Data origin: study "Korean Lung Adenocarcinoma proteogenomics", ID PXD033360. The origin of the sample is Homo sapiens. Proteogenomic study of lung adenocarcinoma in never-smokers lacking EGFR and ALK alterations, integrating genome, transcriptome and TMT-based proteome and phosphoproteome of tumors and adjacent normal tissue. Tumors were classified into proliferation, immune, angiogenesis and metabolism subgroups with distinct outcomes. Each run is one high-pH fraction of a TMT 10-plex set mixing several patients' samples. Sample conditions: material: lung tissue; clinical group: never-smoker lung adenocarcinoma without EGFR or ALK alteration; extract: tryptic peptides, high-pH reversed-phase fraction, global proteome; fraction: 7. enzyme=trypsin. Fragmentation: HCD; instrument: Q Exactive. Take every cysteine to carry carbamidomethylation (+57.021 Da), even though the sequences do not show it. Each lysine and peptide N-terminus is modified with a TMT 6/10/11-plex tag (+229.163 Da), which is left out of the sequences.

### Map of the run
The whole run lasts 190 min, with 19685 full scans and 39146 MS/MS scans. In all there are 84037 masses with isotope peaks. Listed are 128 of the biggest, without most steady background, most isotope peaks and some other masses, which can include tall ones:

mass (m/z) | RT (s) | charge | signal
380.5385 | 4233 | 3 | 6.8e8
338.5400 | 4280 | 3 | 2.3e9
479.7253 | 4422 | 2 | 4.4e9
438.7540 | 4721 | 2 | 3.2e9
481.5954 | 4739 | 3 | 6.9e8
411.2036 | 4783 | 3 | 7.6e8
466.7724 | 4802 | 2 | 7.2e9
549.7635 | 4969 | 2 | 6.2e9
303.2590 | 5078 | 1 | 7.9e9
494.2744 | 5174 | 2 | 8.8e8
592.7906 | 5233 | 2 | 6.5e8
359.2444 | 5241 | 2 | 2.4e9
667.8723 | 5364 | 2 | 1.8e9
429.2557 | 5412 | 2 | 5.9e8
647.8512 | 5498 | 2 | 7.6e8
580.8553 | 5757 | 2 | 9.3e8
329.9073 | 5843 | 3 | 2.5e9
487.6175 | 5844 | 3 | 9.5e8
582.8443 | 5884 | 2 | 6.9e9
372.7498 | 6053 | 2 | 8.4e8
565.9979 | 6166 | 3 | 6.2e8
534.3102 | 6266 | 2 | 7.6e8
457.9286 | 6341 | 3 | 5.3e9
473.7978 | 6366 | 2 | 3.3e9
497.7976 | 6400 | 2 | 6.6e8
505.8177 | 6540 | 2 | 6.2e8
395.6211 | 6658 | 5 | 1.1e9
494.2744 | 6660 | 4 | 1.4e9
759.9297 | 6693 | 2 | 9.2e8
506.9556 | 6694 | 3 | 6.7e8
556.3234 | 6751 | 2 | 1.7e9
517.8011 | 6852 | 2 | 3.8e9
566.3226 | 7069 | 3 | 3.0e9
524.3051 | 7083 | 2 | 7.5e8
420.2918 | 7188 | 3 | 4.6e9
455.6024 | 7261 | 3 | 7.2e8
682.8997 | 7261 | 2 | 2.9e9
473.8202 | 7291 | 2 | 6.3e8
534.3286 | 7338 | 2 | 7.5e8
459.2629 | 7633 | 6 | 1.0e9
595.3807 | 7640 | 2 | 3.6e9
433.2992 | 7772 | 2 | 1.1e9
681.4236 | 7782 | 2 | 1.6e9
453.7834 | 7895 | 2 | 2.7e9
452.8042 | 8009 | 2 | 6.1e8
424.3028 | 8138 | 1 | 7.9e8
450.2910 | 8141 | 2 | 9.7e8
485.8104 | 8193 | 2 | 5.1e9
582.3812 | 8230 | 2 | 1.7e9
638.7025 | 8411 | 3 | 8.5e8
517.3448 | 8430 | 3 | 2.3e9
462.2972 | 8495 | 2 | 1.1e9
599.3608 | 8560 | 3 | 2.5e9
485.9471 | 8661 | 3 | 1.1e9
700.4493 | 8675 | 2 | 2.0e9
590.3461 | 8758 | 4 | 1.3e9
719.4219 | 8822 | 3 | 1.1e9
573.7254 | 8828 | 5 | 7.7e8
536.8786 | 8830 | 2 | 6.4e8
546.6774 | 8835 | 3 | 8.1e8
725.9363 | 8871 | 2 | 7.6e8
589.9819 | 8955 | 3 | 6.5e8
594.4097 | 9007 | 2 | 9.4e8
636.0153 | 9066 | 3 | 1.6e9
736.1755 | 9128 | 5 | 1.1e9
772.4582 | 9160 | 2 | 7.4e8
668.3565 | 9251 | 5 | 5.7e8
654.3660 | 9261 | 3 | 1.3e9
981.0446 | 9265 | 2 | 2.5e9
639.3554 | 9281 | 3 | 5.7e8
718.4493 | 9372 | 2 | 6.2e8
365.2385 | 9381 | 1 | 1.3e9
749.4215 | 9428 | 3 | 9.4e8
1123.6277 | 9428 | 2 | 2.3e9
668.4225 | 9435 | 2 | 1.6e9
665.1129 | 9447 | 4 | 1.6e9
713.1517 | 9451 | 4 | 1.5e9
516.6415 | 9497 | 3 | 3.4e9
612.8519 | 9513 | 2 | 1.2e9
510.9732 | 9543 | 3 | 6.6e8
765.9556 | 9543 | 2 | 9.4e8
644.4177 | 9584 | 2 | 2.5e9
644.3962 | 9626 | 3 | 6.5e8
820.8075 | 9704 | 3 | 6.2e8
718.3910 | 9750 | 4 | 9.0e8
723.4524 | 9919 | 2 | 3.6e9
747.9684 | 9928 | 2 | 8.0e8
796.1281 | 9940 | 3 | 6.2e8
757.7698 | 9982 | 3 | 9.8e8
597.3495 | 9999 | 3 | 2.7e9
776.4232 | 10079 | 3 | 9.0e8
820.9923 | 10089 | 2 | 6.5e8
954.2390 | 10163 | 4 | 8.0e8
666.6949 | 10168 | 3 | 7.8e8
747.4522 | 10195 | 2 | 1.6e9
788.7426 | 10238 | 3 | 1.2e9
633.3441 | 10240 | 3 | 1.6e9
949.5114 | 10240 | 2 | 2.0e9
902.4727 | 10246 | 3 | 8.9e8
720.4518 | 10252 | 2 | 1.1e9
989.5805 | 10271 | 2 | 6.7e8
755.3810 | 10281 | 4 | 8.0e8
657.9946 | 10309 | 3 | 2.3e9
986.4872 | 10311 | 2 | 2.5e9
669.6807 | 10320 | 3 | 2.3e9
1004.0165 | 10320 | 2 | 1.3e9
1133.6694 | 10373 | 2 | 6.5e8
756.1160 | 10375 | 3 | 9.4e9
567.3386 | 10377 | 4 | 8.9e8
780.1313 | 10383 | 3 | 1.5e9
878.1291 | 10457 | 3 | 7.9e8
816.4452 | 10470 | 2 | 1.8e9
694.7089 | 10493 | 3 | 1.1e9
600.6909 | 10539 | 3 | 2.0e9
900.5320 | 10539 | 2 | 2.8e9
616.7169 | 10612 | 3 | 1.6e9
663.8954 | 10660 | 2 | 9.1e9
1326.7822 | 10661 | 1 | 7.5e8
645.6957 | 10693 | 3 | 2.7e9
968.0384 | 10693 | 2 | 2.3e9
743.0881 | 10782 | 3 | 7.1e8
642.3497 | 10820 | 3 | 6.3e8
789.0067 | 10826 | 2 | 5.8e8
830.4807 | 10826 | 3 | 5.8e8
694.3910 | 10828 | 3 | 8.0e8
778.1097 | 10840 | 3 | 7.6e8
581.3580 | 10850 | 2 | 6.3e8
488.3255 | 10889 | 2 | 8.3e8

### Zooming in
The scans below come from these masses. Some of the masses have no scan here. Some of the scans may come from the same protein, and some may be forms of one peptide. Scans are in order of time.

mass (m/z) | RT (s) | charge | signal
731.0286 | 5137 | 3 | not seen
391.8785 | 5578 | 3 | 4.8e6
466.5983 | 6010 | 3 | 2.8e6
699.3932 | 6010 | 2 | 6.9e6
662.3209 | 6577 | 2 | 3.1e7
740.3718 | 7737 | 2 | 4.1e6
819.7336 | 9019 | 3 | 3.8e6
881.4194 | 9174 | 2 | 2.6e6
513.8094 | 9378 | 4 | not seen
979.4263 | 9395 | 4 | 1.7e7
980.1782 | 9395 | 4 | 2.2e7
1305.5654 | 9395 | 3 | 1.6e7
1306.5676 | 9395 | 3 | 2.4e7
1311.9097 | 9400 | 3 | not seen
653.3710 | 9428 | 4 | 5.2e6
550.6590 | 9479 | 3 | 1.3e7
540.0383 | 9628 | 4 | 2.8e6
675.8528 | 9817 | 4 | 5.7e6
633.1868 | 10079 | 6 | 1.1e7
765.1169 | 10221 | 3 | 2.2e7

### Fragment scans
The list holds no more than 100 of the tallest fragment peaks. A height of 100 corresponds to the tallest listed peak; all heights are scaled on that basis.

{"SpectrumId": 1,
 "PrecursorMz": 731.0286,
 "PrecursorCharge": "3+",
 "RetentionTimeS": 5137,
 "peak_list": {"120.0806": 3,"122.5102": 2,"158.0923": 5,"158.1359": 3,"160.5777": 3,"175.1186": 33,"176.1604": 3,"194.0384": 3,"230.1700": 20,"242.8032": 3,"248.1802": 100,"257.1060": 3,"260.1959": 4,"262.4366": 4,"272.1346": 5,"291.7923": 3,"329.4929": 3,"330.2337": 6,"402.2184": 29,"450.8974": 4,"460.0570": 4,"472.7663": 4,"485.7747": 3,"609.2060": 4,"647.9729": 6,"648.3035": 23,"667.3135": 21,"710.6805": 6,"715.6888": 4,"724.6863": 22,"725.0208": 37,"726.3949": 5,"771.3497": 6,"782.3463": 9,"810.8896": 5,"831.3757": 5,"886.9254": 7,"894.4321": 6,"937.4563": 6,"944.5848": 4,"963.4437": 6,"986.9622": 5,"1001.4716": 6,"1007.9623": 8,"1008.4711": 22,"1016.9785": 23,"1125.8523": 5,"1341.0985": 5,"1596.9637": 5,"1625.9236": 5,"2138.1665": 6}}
Peaks accounted for: -
Top candidate: not identified

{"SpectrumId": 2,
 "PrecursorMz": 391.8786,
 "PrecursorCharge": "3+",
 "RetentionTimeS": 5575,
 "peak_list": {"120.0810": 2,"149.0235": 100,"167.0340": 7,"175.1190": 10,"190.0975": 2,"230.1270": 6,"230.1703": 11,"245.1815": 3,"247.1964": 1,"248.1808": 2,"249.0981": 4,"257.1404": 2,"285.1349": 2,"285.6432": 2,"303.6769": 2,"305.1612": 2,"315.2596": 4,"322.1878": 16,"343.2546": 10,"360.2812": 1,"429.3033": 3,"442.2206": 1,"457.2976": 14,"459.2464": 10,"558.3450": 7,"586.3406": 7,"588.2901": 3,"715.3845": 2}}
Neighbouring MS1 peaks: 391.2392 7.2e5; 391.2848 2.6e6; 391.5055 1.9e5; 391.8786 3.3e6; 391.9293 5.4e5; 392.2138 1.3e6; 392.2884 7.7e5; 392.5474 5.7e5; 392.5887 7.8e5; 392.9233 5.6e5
Peaks accounted for: 175.1190 -> y1, 322.1878 -> y2, 459.2464 -> y3, 230.1270 -> y3++, 588.2901 -> y4, 343.2546 -> b1, 457.2976 -> b2, 586.3406 -> b3, 715.3845 -> b4, 305.1612 -> y2-NH3, 442.2206 -> y3-NH3, 285.6432 -> y4-H2O++, 315.2596 -> a1, 429.3033 -> a2, 558.3450 -> a3, 257.1404 -> internal HF-CO, 285.1349 -> internal HF, 120.0810 -> immonium F, 230.1703 -> whole tag
Top candidate: LNEEHFR
Chance of being right: 99%
Protein: Methionine synthase (MTR, Q99707)

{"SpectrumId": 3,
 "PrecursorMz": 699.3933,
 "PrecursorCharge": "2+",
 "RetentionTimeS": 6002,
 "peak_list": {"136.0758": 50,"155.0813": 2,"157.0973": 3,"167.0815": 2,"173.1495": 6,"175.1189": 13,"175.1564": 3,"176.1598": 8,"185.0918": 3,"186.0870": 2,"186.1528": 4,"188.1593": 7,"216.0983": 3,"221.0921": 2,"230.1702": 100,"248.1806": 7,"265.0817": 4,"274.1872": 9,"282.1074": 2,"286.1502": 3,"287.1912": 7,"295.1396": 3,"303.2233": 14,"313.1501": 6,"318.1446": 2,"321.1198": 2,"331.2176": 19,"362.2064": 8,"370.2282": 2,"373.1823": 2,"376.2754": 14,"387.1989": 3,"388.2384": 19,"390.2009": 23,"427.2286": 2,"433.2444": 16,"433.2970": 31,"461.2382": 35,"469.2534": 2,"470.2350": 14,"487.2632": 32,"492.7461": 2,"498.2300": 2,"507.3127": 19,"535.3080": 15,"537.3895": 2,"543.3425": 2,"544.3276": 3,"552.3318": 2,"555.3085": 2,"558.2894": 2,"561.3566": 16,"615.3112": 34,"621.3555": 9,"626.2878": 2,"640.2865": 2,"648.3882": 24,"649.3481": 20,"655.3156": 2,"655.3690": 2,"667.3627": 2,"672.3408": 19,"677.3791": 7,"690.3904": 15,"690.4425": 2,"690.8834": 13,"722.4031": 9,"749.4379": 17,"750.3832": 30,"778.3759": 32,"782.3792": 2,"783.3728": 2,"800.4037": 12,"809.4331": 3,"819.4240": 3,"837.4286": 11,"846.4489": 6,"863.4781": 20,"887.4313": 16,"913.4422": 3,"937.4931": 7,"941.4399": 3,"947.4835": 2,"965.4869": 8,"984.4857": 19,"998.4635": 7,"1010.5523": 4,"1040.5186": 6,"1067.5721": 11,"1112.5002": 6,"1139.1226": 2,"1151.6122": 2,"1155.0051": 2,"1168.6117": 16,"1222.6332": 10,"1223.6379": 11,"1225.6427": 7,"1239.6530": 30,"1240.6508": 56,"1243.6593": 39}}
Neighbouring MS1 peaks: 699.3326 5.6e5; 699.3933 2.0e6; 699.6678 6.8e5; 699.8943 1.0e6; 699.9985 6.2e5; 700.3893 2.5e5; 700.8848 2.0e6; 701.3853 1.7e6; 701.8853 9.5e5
Peaks accounted for: 376.2754 -> y1, 433.2970 -> y2, 561.3566 -> y3, 648.3882 -> y4, 749.4379 -> y5, 863.4781 -> y6, 1010.5523 -> y7, 1067.5721 -> y8, 331.2176 -> b1, 388.2384 -> b2, 535.3080 -> b3, 649.3481 -> b4, 837.4286 -> b6, 965.4869 -> b7, 543.3425 -> y3-H2O, 544.3276 -> y3-NH3, 846.4489 -> y6-NH3, 370.2282 -> b2-H2O, 819.4240 -> b6-H2O, 947.4835 -> b7-H2O, 303.2233 -> a1, 507.3127 -> a3, 621.3555 -> a4, 809.4331 -> a6, 937.4931 -> a7, 690.3904 -> p-H2O++, 690.8834 -> p-NH3++, 230.1702 -> whole tag
Top candidate: TGFNTSQGK
Chance of being right: 99%
Protein: Endoplasmic reticulum transmembrane helix translocase (ATP13A1, Q9HD20)

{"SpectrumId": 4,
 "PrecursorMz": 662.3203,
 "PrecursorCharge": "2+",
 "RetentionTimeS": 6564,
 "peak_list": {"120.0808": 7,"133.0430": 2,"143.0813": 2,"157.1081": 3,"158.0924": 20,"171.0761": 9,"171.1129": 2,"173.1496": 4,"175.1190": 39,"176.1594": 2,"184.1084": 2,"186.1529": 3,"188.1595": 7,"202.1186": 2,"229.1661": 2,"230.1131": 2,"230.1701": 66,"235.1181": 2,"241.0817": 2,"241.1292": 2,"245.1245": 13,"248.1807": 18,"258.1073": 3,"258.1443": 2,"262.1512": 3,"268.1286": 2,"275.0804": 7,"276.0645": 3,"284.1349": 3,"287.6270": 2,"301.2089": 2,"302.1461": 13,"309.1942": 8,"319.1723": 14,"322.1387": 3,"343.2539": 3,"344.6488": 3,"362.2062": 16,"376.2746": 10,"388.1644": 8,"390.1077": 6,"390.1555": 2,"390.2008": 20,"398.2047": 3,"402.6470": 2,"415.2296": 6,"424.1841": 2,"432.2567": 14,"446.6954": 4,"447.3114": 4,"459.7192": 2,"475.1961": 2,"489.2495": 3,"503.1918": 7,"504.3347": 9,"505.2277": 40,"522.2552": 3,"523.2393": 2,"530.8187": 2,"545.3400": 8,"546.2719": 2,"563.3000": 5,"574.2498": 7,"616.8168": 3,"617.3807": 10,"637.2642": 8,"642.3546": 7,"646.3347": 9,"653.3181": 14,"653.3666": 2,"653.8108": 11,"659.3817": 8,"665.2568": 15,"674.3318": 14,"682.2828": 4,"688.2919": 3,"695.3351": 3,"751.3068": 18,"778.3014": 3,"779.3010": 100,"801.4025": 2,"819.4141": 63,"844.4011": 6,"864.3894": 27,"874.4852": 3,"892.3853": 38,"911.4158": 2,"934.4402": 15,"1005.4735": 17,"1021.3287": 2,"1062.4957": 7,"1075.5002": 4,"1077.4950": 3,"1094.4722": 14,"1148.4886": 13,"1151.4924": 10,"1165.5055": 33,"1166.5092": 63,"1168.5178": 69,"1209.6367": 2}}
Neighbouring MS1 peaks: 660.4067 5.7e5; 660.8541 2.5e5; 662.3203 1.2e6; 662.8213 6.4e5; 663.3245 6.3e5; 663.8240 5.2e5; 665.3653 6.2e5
Peaks accounted for: 175.1190 -> y1, 262.1512 -> y2, 319.1723 -> y3, 432.2567 -> y4, 545.3400 -> y5, 659.3817 -> y6, 819.4141 -> y7, 934.4402 -> y8, 390.2008 -> b1, 505.2277 -> b2, 665.2568 -> b3, 779.3010 -> b4, 892.3853 -> b5, 1005.4735 -> b6, 1062.4957 -> b7, 157.1081 -> y1-H2O, 158.0924 -> y1-NH3, 245.1245 -> y2-NH3, 302.1461 -> y3-NH3, 415.2296 -> y4-NH3, 642.3546 -> y6-NH3, 801.4025 -> y7-H2O, 362.2062 -> a1, 637.2642 -> a3, 751.3068 -> a4, 864.3894 -> a5, 653.3181 -> p-H2O++, 653.8108 -> p-NH3++, 171.1129 -> internal LG, 258.1443 -> internal LGS, 275.0804 -> internal CN, 276.0645 -> internal DC, 388.1644 -> internal CNI, 390.1077 -> internal DCN, 503.1918 -> internal DCNI, 133.0430 -> immonium C(cam), 230.1701 -> whole tag
Top candidate: CDCNILGSR
Chance of being right: 99%
Protein: Laminin subunit beta-3 (LAMB3, Q13751)

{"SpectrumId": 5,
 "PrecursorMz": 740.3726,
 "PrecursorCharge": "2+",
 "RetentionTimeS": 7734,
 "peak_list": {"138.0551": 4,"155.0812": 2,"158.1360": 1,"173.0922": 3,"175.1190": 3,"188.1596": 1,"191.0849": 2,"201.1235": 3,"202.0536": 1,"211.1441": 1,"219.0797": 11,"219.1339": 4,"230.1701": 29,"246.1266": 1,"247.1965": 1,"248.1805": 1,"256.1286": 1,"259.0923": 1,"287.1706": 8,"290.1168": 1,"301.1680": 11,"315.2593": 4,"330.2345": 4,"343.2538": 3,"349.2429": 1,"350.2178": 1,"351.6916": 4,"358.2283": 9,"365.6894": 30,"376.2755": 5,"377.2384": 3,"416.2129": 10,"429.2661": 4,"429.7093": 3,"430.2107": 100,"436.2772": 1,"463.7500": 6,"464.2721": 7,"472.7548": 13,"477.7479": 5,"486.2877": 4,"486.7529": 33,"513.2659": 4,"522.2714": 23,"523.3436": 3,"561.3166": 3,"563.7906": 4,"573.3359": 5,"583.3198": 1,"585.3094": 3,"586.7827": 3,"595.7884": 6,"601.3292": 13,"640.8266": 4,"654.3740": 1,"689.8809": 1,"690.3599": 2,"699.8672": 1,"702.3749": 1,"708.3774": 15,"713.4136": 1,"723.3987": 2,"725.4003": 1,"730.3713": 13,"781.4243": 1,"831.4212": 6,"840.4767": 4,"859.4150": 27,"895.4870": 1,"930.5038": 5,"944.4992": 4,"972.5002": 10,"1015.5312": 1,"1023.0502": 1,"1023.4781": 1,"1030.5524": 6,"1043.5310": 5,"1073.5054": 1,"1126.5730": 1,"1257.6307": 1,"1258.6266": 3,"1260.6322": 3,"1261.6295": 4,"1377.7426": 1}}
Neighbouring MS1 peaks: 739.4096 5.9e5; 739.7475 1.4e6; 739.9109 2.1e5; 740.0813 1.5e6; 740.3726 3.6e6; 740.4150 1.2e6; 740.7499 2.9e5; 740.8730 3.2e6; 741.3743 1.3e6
Peaks accounted for: 219.1339 -> y2, 377.2384 -> b1, 464.2721 -> b2, 601.3292 -> b3, 730.3713 -> b4, 859.4150 -> b5, 430.2107 -> b5++, 972.5002 -> b6, 486.7529 -> b6++, 1043.5310 -> b7, 522.2714 -> b7++, 595.7884 -> b8++, 201.1235 -> y2-H2O, 583.3198 -> b3-H2O, 477.7479 -> b6-H2O++, 513.2659 -> b7-H2O++, 1126.5730 -> b8-CH4SO, 586.7827 -> b8-H2O++, 349.2429 -> a1, 436.2772 -> a2, 573.3359 -> a3, 702.3749 -> a4, 831.4212 -> a5, 944.4992 -> a6, 155.0812 -> internal AT-H2O, 173.0922 -> internal AT, 191.0849 -> internal AM(+15.99)-CO, 219.0797 -> internal AM(+15.99), 259.0923 -> internal EE, 290.1168 -> internal AM(+15.99)A, 230.1701 -> whole tag
Top candidate: FSHEEIAM(+15.99)ATV
Chance of being right: 99%
Protein: Fructose-bisphosphate aldolase A (ALDOA, P04075)

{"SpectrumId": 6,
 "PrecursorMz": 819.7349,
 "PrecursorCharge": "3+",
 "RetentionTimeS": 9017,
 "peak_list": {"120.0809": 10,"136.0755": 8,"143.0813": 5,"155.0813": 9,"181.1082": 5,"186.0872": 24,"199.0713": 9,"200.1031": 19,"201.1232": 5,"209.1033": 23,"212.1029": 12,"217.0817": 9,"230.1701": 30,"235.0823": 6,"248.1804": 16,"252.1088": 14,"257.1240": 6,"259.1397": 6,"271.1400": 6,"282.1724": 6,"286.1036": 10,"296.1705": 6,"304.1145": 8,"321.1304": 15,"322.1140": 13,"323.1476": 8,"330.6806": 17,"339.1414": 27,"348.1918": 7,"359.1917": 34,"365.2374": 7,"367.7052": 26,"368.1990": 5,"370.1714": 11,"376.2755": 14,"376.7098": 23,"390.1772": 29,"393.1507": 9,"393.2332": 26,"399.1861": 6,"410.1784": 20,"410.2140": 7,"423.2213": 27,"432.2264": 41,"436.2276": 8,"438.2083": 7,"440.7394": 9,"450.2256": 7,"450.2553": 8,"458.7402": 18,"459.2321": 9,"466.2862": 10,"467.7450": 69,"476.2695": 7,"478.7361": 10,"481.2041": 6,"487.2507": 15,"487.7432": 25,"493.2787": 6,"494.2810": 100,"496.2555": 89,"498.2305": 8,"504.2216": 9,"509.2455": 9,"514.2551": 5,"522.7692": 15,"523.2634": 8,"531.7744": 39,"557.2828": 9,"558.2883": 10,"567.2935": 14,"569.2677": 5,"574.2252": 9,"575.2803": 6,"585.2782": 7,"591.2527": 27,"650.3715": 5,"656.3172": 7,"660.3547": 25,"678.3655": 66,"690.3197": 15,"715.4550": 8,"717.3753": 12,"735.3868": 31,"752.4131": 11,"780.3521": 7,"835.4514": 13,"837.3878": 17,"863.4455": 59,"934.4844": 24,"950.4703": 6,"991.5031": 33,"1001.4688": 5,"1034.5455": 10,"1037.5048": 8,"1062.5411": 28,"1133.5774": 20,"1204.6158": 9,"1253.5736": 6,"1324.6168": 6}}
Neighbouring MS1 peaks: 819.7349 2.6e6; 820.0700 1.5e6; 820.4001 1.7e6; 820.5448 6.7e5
Peaks accounted for: 390.1772 -> y3, 504.2216 -> y4, 591.2527 -> y5, 690.3197 -> y6, 837.3878 -> y7, 950.4703 -> y8, 1037.5048 -> y9, 1253.5736 -> y11, 1324.6168 -> y12, 393.2332 -> b1, 494.2810 -> b2, 678.3655 -> b4, 735.3868 -> b5, 863.4455 -> b6, 934.4844 -> b7, 991.5031 -> b8, 1062.5411 -> b9, 1133.5774 -> b10, 1204.6158 -> b11, 574.2252 -> y5-NH3, 476.2695 -> b2-H2O, 660.3547 -> b4-H2O, 717.3753 -> b5-H2O, 365.2374 -> a1, 466.2862 -> a2, 650.3715 -> a4, 835.4514 -> a6, 1034.5455 -> a9, 200.1031 -> internal AGA, 257.1240 -> internal GQA, 271.1400 -> internal AGAA, 286.1036 -> internal SES-H2O, 304.1145 -> internal SES, 321.1304 -> internal SNH-H2O, 323.1476 -> internal NHA, 339.1414 -> internal SNH, 348.1918 -> internal SLF, 370.1714 -> internal PSGQ, 410.1784 -> internal SNHA, 438.2083 -> internal VSNH, 498.2305 -> internal PSGQAG, 120.0809 -> immonium F, 136.0755 -> immonium Y, 230.1701 -> whole tag
Top candidate: YTPSGQAGAAASESLFVSNHAY
Chance of being right: 99%
Protein: Fructose-bisphosphate aldolase A (ALDOA, P04075)

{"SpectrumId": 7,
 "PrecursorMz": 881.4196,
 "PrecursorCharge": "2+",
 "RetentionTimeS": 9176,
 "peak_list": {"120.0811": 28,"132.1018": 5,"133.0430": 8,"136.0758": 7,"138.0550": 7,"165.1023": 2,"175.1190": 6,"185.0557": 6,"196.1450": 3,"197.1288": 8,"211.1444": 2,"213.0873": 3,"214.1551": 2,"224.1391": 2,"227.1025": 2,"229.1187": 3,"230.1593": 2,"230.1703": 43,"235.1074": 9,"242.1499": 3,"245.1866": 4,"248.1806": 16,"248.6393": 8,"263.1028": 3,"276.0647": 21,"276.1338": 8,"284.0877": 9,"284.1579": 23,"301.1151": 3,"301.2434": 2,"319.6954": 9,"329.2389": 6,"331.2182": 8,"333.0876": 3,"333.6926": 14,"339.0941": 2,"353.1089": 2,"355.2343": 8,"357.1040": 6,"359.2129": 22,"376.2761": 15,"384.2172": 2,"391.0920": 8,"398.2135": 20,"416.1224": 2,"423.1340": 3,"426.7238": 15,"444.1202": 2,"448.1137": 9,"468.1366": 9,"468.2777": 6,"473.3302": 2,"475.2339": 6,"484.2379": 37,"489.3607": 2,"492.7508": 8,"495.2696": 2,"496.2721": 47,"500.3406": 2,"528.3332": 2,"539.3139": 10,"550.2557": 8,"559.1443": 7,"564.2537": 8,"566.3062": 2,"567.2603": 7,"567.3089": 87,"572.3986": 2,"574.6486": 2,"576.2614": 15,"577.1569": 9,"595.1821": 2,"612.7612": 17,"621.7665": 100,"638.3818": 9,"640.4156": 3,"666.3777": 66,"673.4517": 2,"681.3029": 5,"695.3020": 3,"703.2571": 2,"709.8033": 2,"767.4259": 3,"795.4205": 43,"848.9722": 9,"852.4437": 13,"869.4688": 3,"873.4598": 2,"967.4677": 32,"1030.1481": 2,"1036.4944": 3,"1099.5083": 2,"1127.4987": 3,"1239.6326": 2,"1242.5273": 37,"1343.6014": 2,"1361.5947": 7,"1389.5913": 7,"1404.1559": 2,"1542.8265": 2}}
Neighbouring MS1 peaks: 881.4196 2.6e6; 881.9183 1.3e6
Peaks accounted for: 132.1018 -> y1, 245.1866 -> y2, 359.2129 -> b1, 496.2721 -> b2, 567.3089 -> b3, 666.3777 -> b4, 795.4205 -> b5, 852.4437 -> b6, 426.7238 -> b6++, 967.4677 -> b7, 484.2379 -> b7++, 1127.4987 -> b8, 564.2537 -> b8++, 1242.5273 -> b9, 621.7665 -> b9++, 1389.5913 -> b10, 695.3020 -> b10++, 355.2343 -> y3-H2O, 475.2339 -> b7-H2O++, 612.7612 -> b9-H2O++, 331.2182 -> a1, 468.2777 -> a2, 539.3139 -> a3, 638.3818 -> a4, 767.4259 -> a5, 1099.5083 -> a8, 1361.5947 -> a10, 214.1551 -> internal QL-CO, 229.1187 -> internal VE, 235.1074 -> internal DF-CO, 242.1499 -> internal QL, 263.1028 -> internal DF, 276.0647 -> internal DC, 276.1338 -> internal FQ, 333.0876 -> internal GDC, 391.0920 -> internal DCD, 423.1340 -> internal CDF, 448.1137 -> internal GDCD, 120.0811 -> immonium F, 133.0430 -> immonium C(cam), 230.1703 -> whole tag
Top candidate: EHAVEGDCDFQLL
Chance of being right: 99%
Protein: Alpha-2-HS-glycoprotein (AHSG, P02765)

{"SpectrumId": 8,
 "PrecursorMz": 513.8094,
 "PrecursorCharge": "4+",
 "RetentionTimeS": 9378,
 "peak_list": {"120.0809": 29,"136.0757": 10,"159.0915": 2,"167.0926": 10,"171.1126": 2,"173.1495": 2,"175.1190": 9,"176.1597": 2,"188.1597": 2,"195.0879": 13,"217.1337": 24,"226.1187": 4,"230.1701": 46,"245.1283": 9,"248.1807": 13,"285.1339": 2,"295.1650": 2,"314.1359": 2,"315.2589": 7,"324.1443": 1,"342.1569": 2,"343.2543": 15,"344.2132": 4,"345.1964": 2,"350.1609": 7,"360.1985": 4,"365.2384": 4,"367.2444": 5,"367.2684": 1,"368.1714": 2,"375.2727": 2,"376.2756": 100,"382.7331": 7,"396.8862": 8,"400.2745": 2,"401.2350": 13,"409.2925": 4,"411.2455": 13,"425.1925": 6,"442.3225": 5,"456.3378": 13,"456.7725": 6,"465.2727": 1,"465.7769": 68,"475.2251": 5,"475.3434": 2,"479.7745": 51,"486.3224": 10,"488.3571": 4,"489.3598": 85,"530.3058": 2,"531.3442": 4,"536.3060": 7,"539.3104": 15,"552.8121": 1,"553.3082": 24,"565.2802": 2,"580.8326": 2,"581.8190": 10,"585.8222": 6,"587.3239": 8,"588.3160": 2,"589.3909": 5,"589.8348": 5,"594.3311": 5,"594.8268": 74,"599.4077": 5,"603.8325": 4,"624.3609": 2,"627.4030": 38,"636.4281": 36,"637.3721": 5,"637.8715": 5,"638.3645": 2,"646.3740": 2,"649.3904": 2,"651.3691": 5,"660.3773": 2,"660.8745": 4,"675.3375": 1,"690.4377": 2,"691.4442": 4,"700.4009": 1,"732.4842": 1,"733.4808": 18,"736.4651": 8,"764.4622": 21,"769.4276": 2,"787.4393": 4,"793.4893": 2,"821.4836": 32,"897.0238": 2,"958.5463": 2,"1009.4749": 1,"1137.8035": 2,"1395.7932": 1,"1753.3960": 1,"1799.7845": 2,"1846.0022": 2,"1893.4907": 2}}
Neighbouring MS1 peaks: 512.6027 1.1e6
Peaks accounted for: 376.2756 -> y1, 489.3598 -> y2, 636.4281 -> y3, 733.4808 -> y4, 367.2444 -> y4++, 344.2132 -> b1, 401.2350 -> b2, 627.4030 -> b4, 764.4622 -> b5, 382.7331 -> b5++, 821.4836 -> b6, 411.2455 -> b6++, 958.5463 -> b7, 479.7745 -> b7++, 553.3082 -> b8++, 603.8325 -> b9++, 660.3773 -> b10++, 594.8268 -> b9-H2O++, 651.3691 -> b10-H2O++, 486.3224 -> a3, 599.4077 -> a4, 736.4651 -> a5, 793.4893 -> a6, 167.0926 -> internal HG-CO, 171.1126 -> internal GL, 195.0879 -> internal HG, 217.1337 -> internal PF-CO, 245.1283 -> internal PF, 285.1339 -> internal HF, 342.1569 -> internal GHF, 120.0809 -> immonium F, 230.1701 -> whole tag
Top candidate: NGLLHGHFTLPFLK
Chance of being right: 99%
Protein: Elongator complex protein 1 (ELP1, O95163)

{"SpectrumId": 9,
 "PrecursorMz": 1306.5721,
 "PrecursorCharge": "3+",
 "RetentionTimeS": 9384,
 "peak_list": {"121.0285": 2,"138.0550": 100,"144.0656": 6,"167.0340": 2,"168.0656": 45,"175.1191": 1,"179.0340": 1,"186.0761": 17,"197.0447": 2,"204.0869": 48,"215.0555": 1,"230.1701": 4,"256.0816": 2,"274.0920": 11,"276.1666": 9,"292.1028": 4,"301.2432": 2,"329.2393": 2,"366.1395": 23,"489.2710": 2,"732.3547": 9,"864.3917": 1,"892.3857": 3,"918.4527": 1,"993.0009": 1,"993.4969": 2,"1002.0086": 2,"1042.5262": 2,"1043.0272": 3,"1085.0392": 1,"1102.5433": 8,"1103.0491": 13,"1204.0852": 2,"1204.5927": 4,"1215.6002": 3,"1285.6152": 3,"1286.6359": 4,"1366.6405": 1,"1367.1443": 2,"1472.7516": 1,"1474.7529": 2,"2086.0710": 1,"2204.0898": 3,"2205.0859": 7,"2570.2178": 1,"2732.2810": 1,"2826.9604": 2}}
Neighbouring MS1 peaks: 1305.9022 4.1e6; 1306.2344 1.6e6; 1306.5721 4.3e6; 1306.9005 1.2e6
Peaks accounted for: 175.1191 -> y1, 276.1666 -> y2, 329.2393 -> b1, 489.2710 -> b2, 732.3547 -> b4, 892.3857 -> b5, 1215.6002 -> b8, 1286.6359 -> b9, 301.2432 -> a1, 864.3917 -> a5, 138.0550 -> HexNAc fragment oxonium, 144.0656 -> HexNAc fragment oxonium, 168.0656 -> HexNAc-2H2O oxonium, 186.0761 -> HexNAc-H2O oxonium, 204.0869 -> HexNAc oxonium, 366.1395 -> HexHexNAc oxonium, 1204.0852 -> Y2++, 2204.0898 -> Y1, 230.1701 -> whole tag, 1204.5927 -> Y2++ isotope, 2205.0859 -> Y1 isotope
Top candidate: VCQDCPLLAPLNDTR carrying about 1915 Da of N-glycan of unsettled composition, taking the precursor as the M+2 isotope peak
Chance of being right: 90%
Protein: Alpha-2-HS-glycoprotein (AHSG, P02765)

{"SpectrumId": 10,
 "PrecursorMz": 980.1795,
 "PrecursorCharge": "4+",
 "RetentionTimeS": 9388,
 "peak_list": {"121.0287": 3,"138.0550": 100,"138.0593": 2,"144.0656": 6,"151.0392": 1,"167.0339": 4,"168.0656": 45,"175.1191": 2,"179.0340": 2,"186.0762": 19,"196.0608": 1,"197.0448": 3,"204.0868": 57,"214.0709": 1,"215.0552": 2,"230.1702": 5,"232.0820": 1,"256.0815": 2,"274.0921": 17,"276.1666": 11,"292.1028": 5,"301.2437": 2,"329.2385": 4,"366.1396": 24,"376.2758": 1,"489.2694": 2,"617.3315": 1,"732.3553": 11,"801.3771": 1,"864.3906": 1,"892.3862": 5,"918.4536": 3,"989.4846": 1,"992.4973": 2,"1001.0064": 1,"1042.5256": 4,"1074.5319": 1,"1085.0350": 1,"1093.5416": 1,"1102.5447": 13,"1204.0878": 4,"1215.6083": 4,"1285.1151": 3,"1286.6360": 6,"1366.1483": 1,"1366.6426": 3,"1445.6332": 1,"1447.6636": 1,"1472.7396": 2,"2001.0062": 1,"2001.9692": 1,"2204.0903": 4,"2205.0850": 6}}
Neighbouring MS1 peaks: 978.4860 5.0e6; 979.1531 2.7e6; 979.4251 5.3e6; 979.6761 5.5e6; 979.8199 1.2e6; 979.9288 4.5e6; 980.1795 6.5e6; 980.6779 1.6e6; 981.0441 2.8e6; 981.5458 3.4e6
Peaks accounted for: 175.1191 -> y1, 276.1666 -> y2, 329.2385 -> b1, 489.2694 -> b2, 617.3315 -> b3, 732.3553 -> b4, 892.3862 -> b5, 1215.6083 -> b8, 1286.6360 -> b9, 301.2437 -> a1, 864.3906 -> a5, 138.0550 -> HexNAc fragment oxonium, 144.0656 -> HexNAc fragment oxonium, 168.0656 -> HexNAc-2H2O oxonium, 186.0762 -> HexNAc-H2O oxonium, 204.0868 -> HexNAc oxonium, 366.1396 -> HexHexNAc oxonium, 1001.0064 -> Y0++, 1102.5447 -> Y1++, 1204.0878 -> Y2++, 1285.1151 -> Y3++, 1366.1483 -> Y4++, 2001.0062 -> Y0, 2204.0903 -> Y1, 230.1702 -> whole tag, 1366.6426 -> Y4++ isotope, 2205.0850 -> Y1 isotope
Top candidate: VCQDCPLLAPLNDTR with an N-glycan of about 1915 Da, composition not settled, taking the precursor as the M+2 isotope peak
Chance of being right: 90%
Protein: Alpha-2-HS-glycoprotein (AHSG, P02765)

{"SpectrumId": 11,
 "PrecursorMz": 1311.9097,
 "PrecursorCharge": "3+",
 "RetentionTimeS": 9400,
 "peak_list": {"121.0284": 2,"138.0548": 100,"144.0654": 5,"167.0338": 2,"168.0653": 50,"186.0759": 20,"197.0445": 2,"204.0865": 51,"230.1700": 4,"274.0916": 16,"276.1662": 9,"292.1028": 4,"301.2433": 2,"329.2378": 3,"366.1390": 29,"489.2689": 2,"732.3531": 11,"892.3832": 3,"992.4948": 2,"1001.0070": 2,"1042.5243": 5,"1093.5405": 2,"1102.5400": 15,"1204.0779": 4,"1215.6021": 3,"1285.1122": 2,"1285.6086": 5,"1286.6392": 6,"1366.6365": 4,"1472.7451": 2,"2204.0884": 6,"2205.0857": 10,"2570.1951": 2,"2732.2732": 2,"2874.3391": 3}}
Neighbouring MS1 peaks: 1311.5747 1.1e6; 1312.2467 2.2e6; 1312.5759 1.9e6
Peaks accounted for: 276.1662 -> y2, 329.2378 -> b1, 489.2689 -> b2, 732.3531 -> b4, 892.3832 -> b5, 1215.6021 -> b8, 1286.6392 -> b9, 301.2433 -> a1, 138.0548 -> HexNAc fragment oxonium, 144.0654 -> HexNAc fragment oxonium, 168.0653 -> HexNAc-2H2O oxonium, 186.0759 -> HexNAc-H2O oxonium, 204.0865 -> HexNAc oxonium, 366.1390 -> HexHexNAc oxonium, 1001.0070 -> Y0++, 1204.0779 -> Y2++, 1285.1122 -> Y3++, 2204.0884 -> Y1, 230.1700 -> whole tag, 1285.6086 -> Y3++ isotope, 2205.0857 -> Y1 isotope
Top candidate: VCQDCPLLAPLNDTR, glycosylated (about 1931 Da of glycan, composition uncertain), taking the precursor as the M+2 isotope peak
Chance of being right: 90%
Protein: Alpha-2-HS-glycoprotein (AHSG, P02765)

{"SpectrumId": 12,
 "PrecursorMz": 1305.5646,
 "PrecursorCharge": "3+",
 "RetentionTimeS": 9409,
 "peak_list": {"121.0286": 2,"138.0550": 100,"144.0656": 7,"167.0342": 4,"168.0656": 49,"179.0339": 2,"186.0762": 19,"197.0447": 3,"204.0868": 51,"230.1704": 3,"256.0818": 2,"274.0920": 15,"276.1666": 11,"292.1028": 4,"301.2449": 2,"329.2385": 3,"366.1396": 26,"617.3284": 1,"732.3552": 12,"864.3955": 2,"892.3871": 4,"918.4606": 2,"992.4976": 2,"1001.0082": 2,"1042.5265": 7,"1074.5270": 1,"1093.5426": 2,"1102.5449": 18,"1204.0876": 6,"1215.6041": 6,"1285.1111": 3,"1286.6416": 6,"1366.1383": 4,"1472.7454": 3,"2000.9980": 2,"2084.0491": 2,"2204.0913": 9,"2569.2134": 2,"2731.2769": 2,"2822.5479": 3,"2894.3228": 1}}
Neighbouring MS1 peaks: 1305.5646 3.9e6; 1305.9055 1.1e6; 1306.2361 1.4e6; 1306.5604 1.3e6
Peaks accounted for: 276.1666 -> y2, 329.2385 -> b1, 617.3284 -> b3, 732.3552 -> b4, 892.3871 -> b5, 1215.6041 -> b8, 1286.6416 -> b9, 301.2449 -> a1, 864.3955 -> a5, 138.0550 -> HexNAc fragment oxonium, 144.0656 -> HexNAc fragment oxonium, 168.0656 -> HexNAc-2H2O oxonium, 186.0762 -> HexNAc-H2O oxonium, 204.0868 -> HexNAc oxonium, 274.0920 -> NeuAc-H2O oxonium, 292.1028 -> NeuAc oxonium, 366.1396 -> HexHexNAc oxonium, 1001.0082 -> Y0++, 1102.5449 -> Y1++, 1204.0876 -> Y2++, 1285.1111 -> Y3++, 1366.1383 -> Y4++, 2000.9980 -> Y0, 2204.0913 -> Y1, 2569.2134 -> Y3, 2731.2769 -> Y4, 230.1704 -> whole tag
Top candidate: VCQDCPLLAPLN(+1913.68)DTR
Chance of being right: 90%
Protein: Alpha-2-HS-glycoprotein (AHSG, P02765)

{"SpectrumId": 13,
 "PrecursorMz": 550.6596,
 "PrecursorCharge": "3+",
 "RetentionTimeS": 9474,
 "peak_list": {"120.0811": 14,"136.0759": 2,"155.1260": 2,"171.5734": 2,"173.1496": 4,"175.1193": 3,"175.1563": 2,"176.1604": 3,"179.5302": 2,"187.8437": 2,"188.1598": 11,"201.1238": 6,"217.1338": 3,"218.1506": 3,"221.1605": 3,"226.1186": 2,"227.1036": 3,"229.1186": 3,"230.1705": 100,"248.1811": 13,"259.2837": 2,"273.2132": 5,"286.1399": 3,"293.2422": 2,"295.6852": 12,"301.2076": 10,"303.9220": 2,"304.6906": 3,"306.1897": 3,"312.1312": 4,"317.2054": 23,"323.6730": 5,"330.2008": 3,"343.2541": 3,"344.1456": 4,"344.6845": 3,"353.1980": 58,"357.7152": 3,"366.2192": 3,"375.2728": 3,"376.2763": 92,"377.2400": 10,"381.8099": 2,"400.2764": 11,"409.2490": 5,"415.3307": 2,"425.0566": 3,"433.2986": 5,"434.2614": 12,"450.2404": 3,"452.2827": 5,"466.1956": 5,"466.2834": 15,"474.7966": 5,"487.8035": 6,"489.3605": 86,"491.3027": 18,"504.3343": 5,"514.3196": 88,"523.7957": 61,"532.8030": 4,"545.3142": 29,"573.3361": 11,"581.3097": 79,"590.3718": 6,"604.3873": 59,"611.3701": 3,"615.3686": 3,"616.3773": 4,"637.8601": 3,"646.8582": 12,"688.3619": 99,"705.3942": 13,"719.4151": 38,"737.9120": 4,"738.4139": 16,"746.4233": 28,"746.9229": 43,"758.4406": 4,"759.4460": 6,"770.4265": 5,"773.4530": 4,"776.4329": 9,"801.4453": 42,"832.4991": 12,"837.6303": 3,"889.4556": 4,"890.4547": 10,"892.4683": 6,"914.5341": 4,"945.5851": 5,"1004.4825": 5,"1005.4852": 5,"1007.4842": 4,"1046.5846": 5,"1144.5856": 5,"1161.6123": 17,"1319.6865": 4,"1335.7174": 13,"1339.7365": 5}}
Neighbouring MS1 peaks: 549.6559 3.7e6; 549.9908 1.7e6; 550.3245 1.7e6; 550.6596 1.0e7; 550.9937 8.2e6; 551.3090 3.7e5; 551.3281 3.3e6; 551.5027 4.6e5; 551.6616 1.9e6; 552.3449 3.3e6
Peaks accounted for: 376.2763 -> y1, 489.3605 -> y2, 604.3873 -> y3, 719.4151 -> y4, 832.4991 -> y5, 945.5851 -> y6, 377.2400 -> b1, 434.2614 -> b2, 295.6852 -> b3++, 705.3942 -> b4, 353.1980 -> b4++, 466.2834 -> b6++, 1046.5846 -> b7, 523.7957 -> b7++, 1161.6123 -> b8, 581.3097 -> b8++, 573.3361 -> b3-NH3, 688.3619 -> b4-NH3, 344.6845 -> b4-NH3++, 801.4453 -> b5-NH3, 914.5341 -> b6-NH3, 1144.5856 -> b8-NH3, 201.1238 -> internal DL-CO, 229.1186 -> internal DL, 344.1456 -> internal LDD, 120.0811 -> immonium F, 230.1705 -> whole tag
Top candidate: FGRDLLDDLK
Chance of being right: 99%
Protein: Annexin A5 (ANXA5, P08758)

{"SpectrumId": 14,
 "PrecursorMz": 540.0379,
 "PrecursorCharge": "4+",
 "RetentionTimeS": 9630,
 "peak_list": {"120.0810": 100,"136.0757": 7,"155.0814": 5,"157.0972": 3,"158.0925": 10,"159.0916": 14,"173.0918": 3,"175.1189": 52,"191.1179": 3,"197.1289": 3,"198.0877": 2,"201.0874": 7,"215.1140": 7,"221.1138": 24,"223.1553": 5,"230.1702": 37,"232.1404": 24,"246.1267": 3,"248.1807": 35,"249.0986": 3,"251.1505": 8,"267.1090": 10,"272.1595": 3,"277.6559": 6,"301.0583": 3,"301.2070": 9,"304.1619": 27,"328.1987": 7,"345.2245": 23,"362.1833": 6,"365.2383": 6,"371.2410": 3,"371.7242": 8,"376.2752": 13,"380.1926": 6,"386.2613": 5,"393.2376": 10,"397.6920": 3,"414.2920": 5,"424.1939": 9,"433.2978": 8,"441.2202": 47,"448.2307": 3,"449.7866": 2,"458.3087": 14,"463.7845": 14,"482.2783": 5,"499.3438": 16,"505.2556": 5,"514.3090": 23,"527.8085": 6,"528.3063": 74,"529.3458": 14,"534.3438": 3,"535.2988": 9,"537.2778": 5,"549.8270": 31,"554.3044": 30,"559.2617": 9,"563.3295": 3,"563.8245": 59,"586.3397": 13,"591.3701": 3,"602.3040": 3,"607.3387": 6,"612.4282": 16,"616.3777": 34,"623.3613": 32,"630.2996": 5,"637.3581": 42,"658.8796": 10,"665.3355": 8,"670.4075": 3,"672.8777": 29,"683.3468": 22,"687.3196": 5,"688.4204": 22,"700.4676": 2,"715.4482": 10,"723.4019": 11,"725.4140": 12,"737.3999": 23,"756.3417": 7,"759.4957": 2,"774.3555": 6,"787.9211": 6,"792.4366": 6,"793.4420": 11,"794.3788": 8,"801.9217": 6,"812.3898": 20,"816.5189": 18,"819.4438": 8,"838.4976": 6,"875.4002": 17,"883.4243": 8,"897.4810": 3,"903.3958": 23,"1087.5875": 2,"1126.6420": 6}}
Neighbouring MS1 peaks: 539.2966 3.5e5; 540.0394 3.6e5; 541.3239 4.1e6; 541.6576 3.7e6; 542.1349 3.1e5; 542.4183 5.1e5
Peaks accounted for: 175.1189 -> y1, 304.1619 -> y2, 441.2202 -> y3, 221.1138 -> y3++, 554.3044 -> y4, 277.6559 -> y4++, 683.3468 -> y5, 812.3898 -> y6, 883.4243 -> y7, 301.2070 -> b1, 414.2920 -> b2, 586.3397 -> b4, 371.7242 -> b5++, 463.7845 -> b7++, 528.3063 -> b8++, 1126.6420 -> b9, 563.8245 -> b9++, 637.3581 -> b10++, 672.8777 -> b11++, 737.3999 -> b12++, 801.9217 -> b13++, 158.0925 -> y1-NH3, 424.1939 -> y3-NH3, 537.2778 -> y4-NH3, 665.3355 -> y5-H2O, 794.3788 -> y6-H2O, 397.6920 -> y6-H2O++, 725.4140 -> b5-NH3, 838.4976 -> b6-NH3, 173.0918 -> internal AE-CO, 201.0874 -> internal AE, 223.1553 -> internal LH-CO, 249.0986 -> internal HE-H2O, 251.1505 -> internal LH, 267.1090 -> internal HE, 362.1833 -> internal ELH-H2O, 380.1926 -> internal ELH, 120.0810 -> immonium F, 230.1702 -> whole tag
Top candidate: ALGDRLAEAFAEELHER with an M+1 precursor
Chance of being right: 99%
Protein: Methionine synthase (MTR, Q99707)

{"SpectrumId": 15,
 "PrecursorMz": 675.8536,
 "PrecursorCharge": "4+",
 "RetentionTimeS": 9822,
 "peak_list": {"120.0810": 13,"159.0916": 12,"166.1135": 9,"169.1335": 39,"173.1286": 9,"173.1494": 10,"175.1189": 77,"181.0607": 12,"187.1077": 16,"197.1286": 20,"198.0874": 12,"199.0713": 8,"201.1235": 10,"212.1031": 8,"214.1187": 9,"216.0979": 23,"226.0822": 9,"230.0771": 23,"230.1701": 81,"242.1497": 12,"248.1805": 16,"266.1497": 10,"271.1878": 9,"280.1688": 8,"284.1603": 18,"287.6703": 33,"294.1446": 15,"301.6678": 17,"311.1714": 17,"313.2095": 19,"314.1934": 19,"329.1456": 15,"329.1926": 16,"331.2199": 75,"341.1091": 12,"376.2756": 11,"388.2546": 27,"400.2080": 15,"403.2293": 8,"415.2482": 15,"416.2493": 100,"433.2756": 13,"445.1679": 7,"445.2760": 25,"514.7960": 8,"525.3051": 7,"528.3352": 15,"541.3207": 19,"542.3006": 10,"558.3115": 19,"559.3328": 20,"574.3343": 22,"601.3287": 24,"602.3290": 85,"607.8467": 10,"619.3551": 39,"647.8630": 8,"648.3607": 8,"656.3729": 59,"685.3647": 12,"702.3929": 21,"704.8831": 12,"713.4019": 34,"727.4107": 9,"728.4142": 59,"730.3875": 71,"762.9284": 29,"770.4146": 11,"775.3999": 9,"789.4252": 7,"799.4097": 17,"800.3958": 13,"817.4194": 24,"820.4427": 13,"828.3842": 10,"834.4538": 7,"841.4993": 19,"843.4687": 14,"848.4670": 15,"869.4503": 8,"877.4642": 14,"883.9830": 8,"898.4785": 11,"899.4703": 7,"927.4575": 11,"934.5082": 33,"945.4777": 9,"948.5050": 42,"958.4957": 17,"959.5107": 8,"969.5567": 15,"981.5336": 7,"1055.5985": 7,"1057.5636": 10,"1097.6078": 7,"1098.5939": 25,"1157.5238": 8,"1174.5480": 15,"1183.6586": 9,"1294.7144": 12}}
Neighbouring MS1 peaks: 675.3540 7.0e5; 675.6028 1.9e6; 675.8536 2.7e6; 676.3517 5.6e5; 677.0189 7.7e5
Peaks accounted for: 175.1189 -> y1, 331.2199 -> y2, 166.1135 -> y2++, 559.3328 -> y4, 280.1688 -> y4++, 514.7960 -> y8++, 558.3115 -> y9++, 607.8467 -> y10++, 656.3729 -> y11++, 762.9284 -> y13++, 820.4427 -> y14++, 877.4642 -> y15++, 416.2493 -> b1, 602.3290 -> b2, 730.3875 -> b3, 817.4194 -> b4, 945.4777 -> b5, 1174.5480 -> b7, 313.2095 -> y2-H2O, 314.1934 -> y2-NH3, 541.3207 -> y4-H2O, 542.3006 -> y4-NH3, 770.4146 -> y6-NH3, 898.4785 -> y7-NH3, 1097.6078 -> y9-H2O, 1098.5939 -> y9-NH3, 1294.7144 -> y11-NH3, 647.8630 -> y11-NH3++, 704.8831 -> y12-NH3++, 799.4097 -> b4-H2O, 800.3958 -> b4-NH3, 1157.5238 -> b7-NH3, 388.2546 -> a1, 574.3343 -> a2, 702.3929 -> a3, 789.4252 -> a4, 169.1335 -> internal PV-CO, 173.1286 -> internal SL-CO, 187.1077 -> internal VS, 197.1286 -> internal PV, 198.0874 -> internal QS-H2O, 201.1235 -> internal SL, 212.1031 -> internal NP, 214.1187 -> internal VN, 216.0979 -> internal QS, 230.0771 -> internal ND, 242.1497 -> internal LQ, 266.1497 -> internal PVS-H2O, 284.1603 -> internal PVS, 311.1714 -> internal VNP, 329.1456 -> internal NDV, 445.1679 -> internal SQND, 525.3051 -> internal PVSLQ, 159.0916 -> immonium W, 230.1701 -> whole tag, 648.3607 -> y11-NH3++ isotope
Top candidate: WWQSQNDVNPVSLQLDLDRR with an M+2 precursor
Chance of being right: 99%
Protein: Laminin subunit beta-3 (LAMB3, Q13751)

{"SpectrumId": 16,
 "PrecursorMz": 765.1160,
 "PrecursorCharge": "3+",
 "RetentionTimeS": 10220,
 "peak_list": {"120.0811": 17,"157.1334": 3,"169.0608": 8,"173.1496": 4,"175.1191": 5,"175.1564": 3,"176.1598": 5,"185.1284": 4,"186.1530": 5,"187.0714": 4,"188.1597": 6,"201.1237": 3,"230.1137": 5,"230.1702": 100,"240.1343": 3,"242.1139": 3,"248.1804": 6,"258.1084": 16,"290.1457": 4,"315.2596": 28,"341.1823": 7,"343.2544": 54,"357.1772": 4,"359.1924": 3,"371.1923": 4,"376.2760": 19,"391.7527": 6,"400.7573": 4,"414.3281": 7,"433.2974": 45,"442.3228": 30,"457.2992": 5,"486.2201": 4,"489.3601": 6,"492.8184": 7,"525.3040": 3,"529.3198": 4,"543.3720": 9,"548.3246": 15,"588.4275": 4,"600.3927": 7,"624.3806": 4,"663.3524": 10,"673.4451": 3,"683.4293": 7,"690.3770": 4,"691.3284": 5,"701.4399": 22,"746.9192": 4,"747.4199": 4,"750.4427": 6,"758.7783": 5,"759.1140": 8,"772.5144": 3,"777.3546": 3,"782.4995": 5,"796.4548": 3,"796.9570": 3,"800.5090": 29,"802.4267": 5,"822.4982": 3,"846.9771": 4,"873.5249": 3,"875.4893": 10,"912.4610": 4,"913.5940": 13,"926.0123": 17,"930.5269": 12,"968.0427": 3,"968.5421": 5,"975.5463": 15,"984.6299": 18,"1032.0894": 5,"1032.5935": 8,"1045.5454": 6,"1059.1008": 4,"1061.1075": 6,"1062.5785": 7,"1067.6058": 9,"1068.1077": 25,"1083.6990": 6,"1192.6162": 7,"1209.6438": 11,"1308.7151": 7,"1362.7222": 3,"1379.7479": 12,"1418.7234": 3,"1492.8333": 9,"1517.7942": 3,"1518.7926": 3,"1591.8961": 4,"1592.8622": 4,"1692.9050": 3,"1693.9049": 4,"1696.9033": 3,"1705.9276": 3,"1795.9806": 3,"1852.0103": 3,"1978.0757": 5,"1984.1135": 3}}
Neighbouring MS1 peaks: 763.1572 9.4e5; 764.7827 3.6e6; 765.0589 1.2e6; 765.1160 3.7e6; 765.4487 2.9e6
Peaks accounted for: 376.2760 -> y1, 433.2974 -> y2, 548.3246 -> y3, 663.3524 -> y4, 1062.5785 -> y8, 1209.6438 -> y9, 1308.7151 -> y10, 1379.7479 -> y11, 690.3770 -> y11++, 1492.8333 -> y12, 746.9192 -> y12++, 1591.8961 -> y13, 796.4548 -> y13++, 846.9771 -> y14++, 875.4893 -> y15++, 926.0123 -> y16++, 975.5463 -> y17++, 343.2544 -> b1, 442.3228 -> b2, 543.3720 -> b3, 600.3927 -> b4, 701.4399 -> b5, 800.5090 -> b6, 913.5940 -> b7, 984.6299 -> b8, 1083.6990 -> b9, 930.5269 -> b16++, 802.4267 -> y5-NH3, 1045.5454 -> y8-NH3, 1192.6162 -> y9-NH3, 1362.7222 -> y11-NH3, 683.4293 -> b5-H2O, 782.4995 -> b6-H2O, 315.2596 -> a1, 414.3281 -> a2, 673.4451 -> a5, 772.5144 -> a6, 758.7783 -> p-H2O+++, 759.1140 -> p-NH3+++, 157.1334 -> internal LA-CO, 185.1284 -> internal LA, 201.1237 -> internal VT, 359.1924 -> internal VTGT, 120.0811 -> immonium F, 230.1702 -> whole tag, 747.4199 -> y12++ isotope, 796.9570 -> y13++ isotope
Top candidate: LVTGTVLAVFGSVRDDGK with an M+1 precursor
Chance of being right: 99%
Protein: DNA polymerase delta subunit 2 (POLD2, P49005)

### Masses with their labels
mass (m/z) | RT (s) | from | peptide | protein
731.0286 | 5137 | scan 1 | no label | -
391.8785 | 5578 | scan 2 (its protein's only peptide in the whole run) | LNEEHFR | MTR (rests on one peptide)
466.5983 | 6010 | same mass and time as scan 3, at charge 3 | TGFNTSQGK | ATP13A1
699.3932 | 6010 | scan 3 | TGFNTSQGK | ATP13A1
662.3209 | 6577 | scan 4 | CDCNILGSR | LAMB3
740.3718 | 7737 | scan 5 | FSHEEIAM(+15.99)ATV | ALDOA
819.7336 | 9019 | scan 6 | YTPSGQAGAAASESLFVSNHAY | ALDOA
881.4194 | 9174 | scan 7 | EHAVEGDCDFQLL | AHSG
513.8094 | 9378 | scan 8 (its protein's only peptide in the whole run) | NGLLHGHFTLPFLK | ELP1 (rests on one peptide)
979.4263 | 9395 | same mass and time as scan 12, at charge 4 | VCQDCPLLAPLN(+1913.68)DTR | AHSG
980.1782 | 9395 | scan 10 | VCQDCPLLAPLNDTR with an N-glycan of about 1915 Da, composition not settled, taking the precursor as the M+2 isotope peak | AHSG
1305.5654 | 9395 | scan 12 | VCQDCPLLAPLN(+1913.68)DTR | AHSG
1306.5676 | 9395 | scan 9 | VCQDCPLLAPLNDTR with an N-glycan of about 1915 Da, composition not settled, taking the precursor as the M+2 isotope peak | AHSG
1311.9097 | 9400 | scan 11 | VCQDCPLLAPLNDTR, glycosylated (about 1931 Da of glycan, composition uncertain), taking the precursor as the M+2 isotope peak | AHSG
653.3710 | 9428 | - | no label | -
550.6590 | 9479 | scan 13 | FGRDLLDDLK | ANXA5
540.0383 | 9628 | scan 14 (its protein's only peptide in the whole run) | ALGDRLAEAFAEELHER with an M+1 precursor | MTR (rests on one peptide)
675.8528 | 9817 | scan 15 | WWQSQNDVNPVSLQLDLDRR with an M+2 precursor | LAMB3
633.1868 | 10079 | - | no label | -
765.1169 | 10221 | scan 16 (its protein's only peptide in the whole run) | LVTGTVLAVFGSVRDDGK with an M+1 precursor | POLD2 (rests on one peptide)

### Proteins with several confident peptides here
- Scans 2 and 14: 2 peptides of Methionine synthase (MTR, Q99707). These scans cover residues 46-52 and 1128-1144 of its 1265 residues.
- Scans 4 and 15: 2 peptides of Laminin subunit beta-3 (LAMB3, Q13751). These scans cover residues 94-113 and 431-439 of its 1172 residues.
- Scans 5 and 6: 2 peptides of Fructose-bisphosphate aldolase A (ALDOA, P04075). These scans cover residues 244-254 and 343-364 of its 364 residues.
- Scans 7, 9, 10, 11 and 12: 2 peptides of Alpha-2-HS-glycoprotein (AHSG, P02765). These scans cover residues 107-119 and 145-159 of its 367 residues.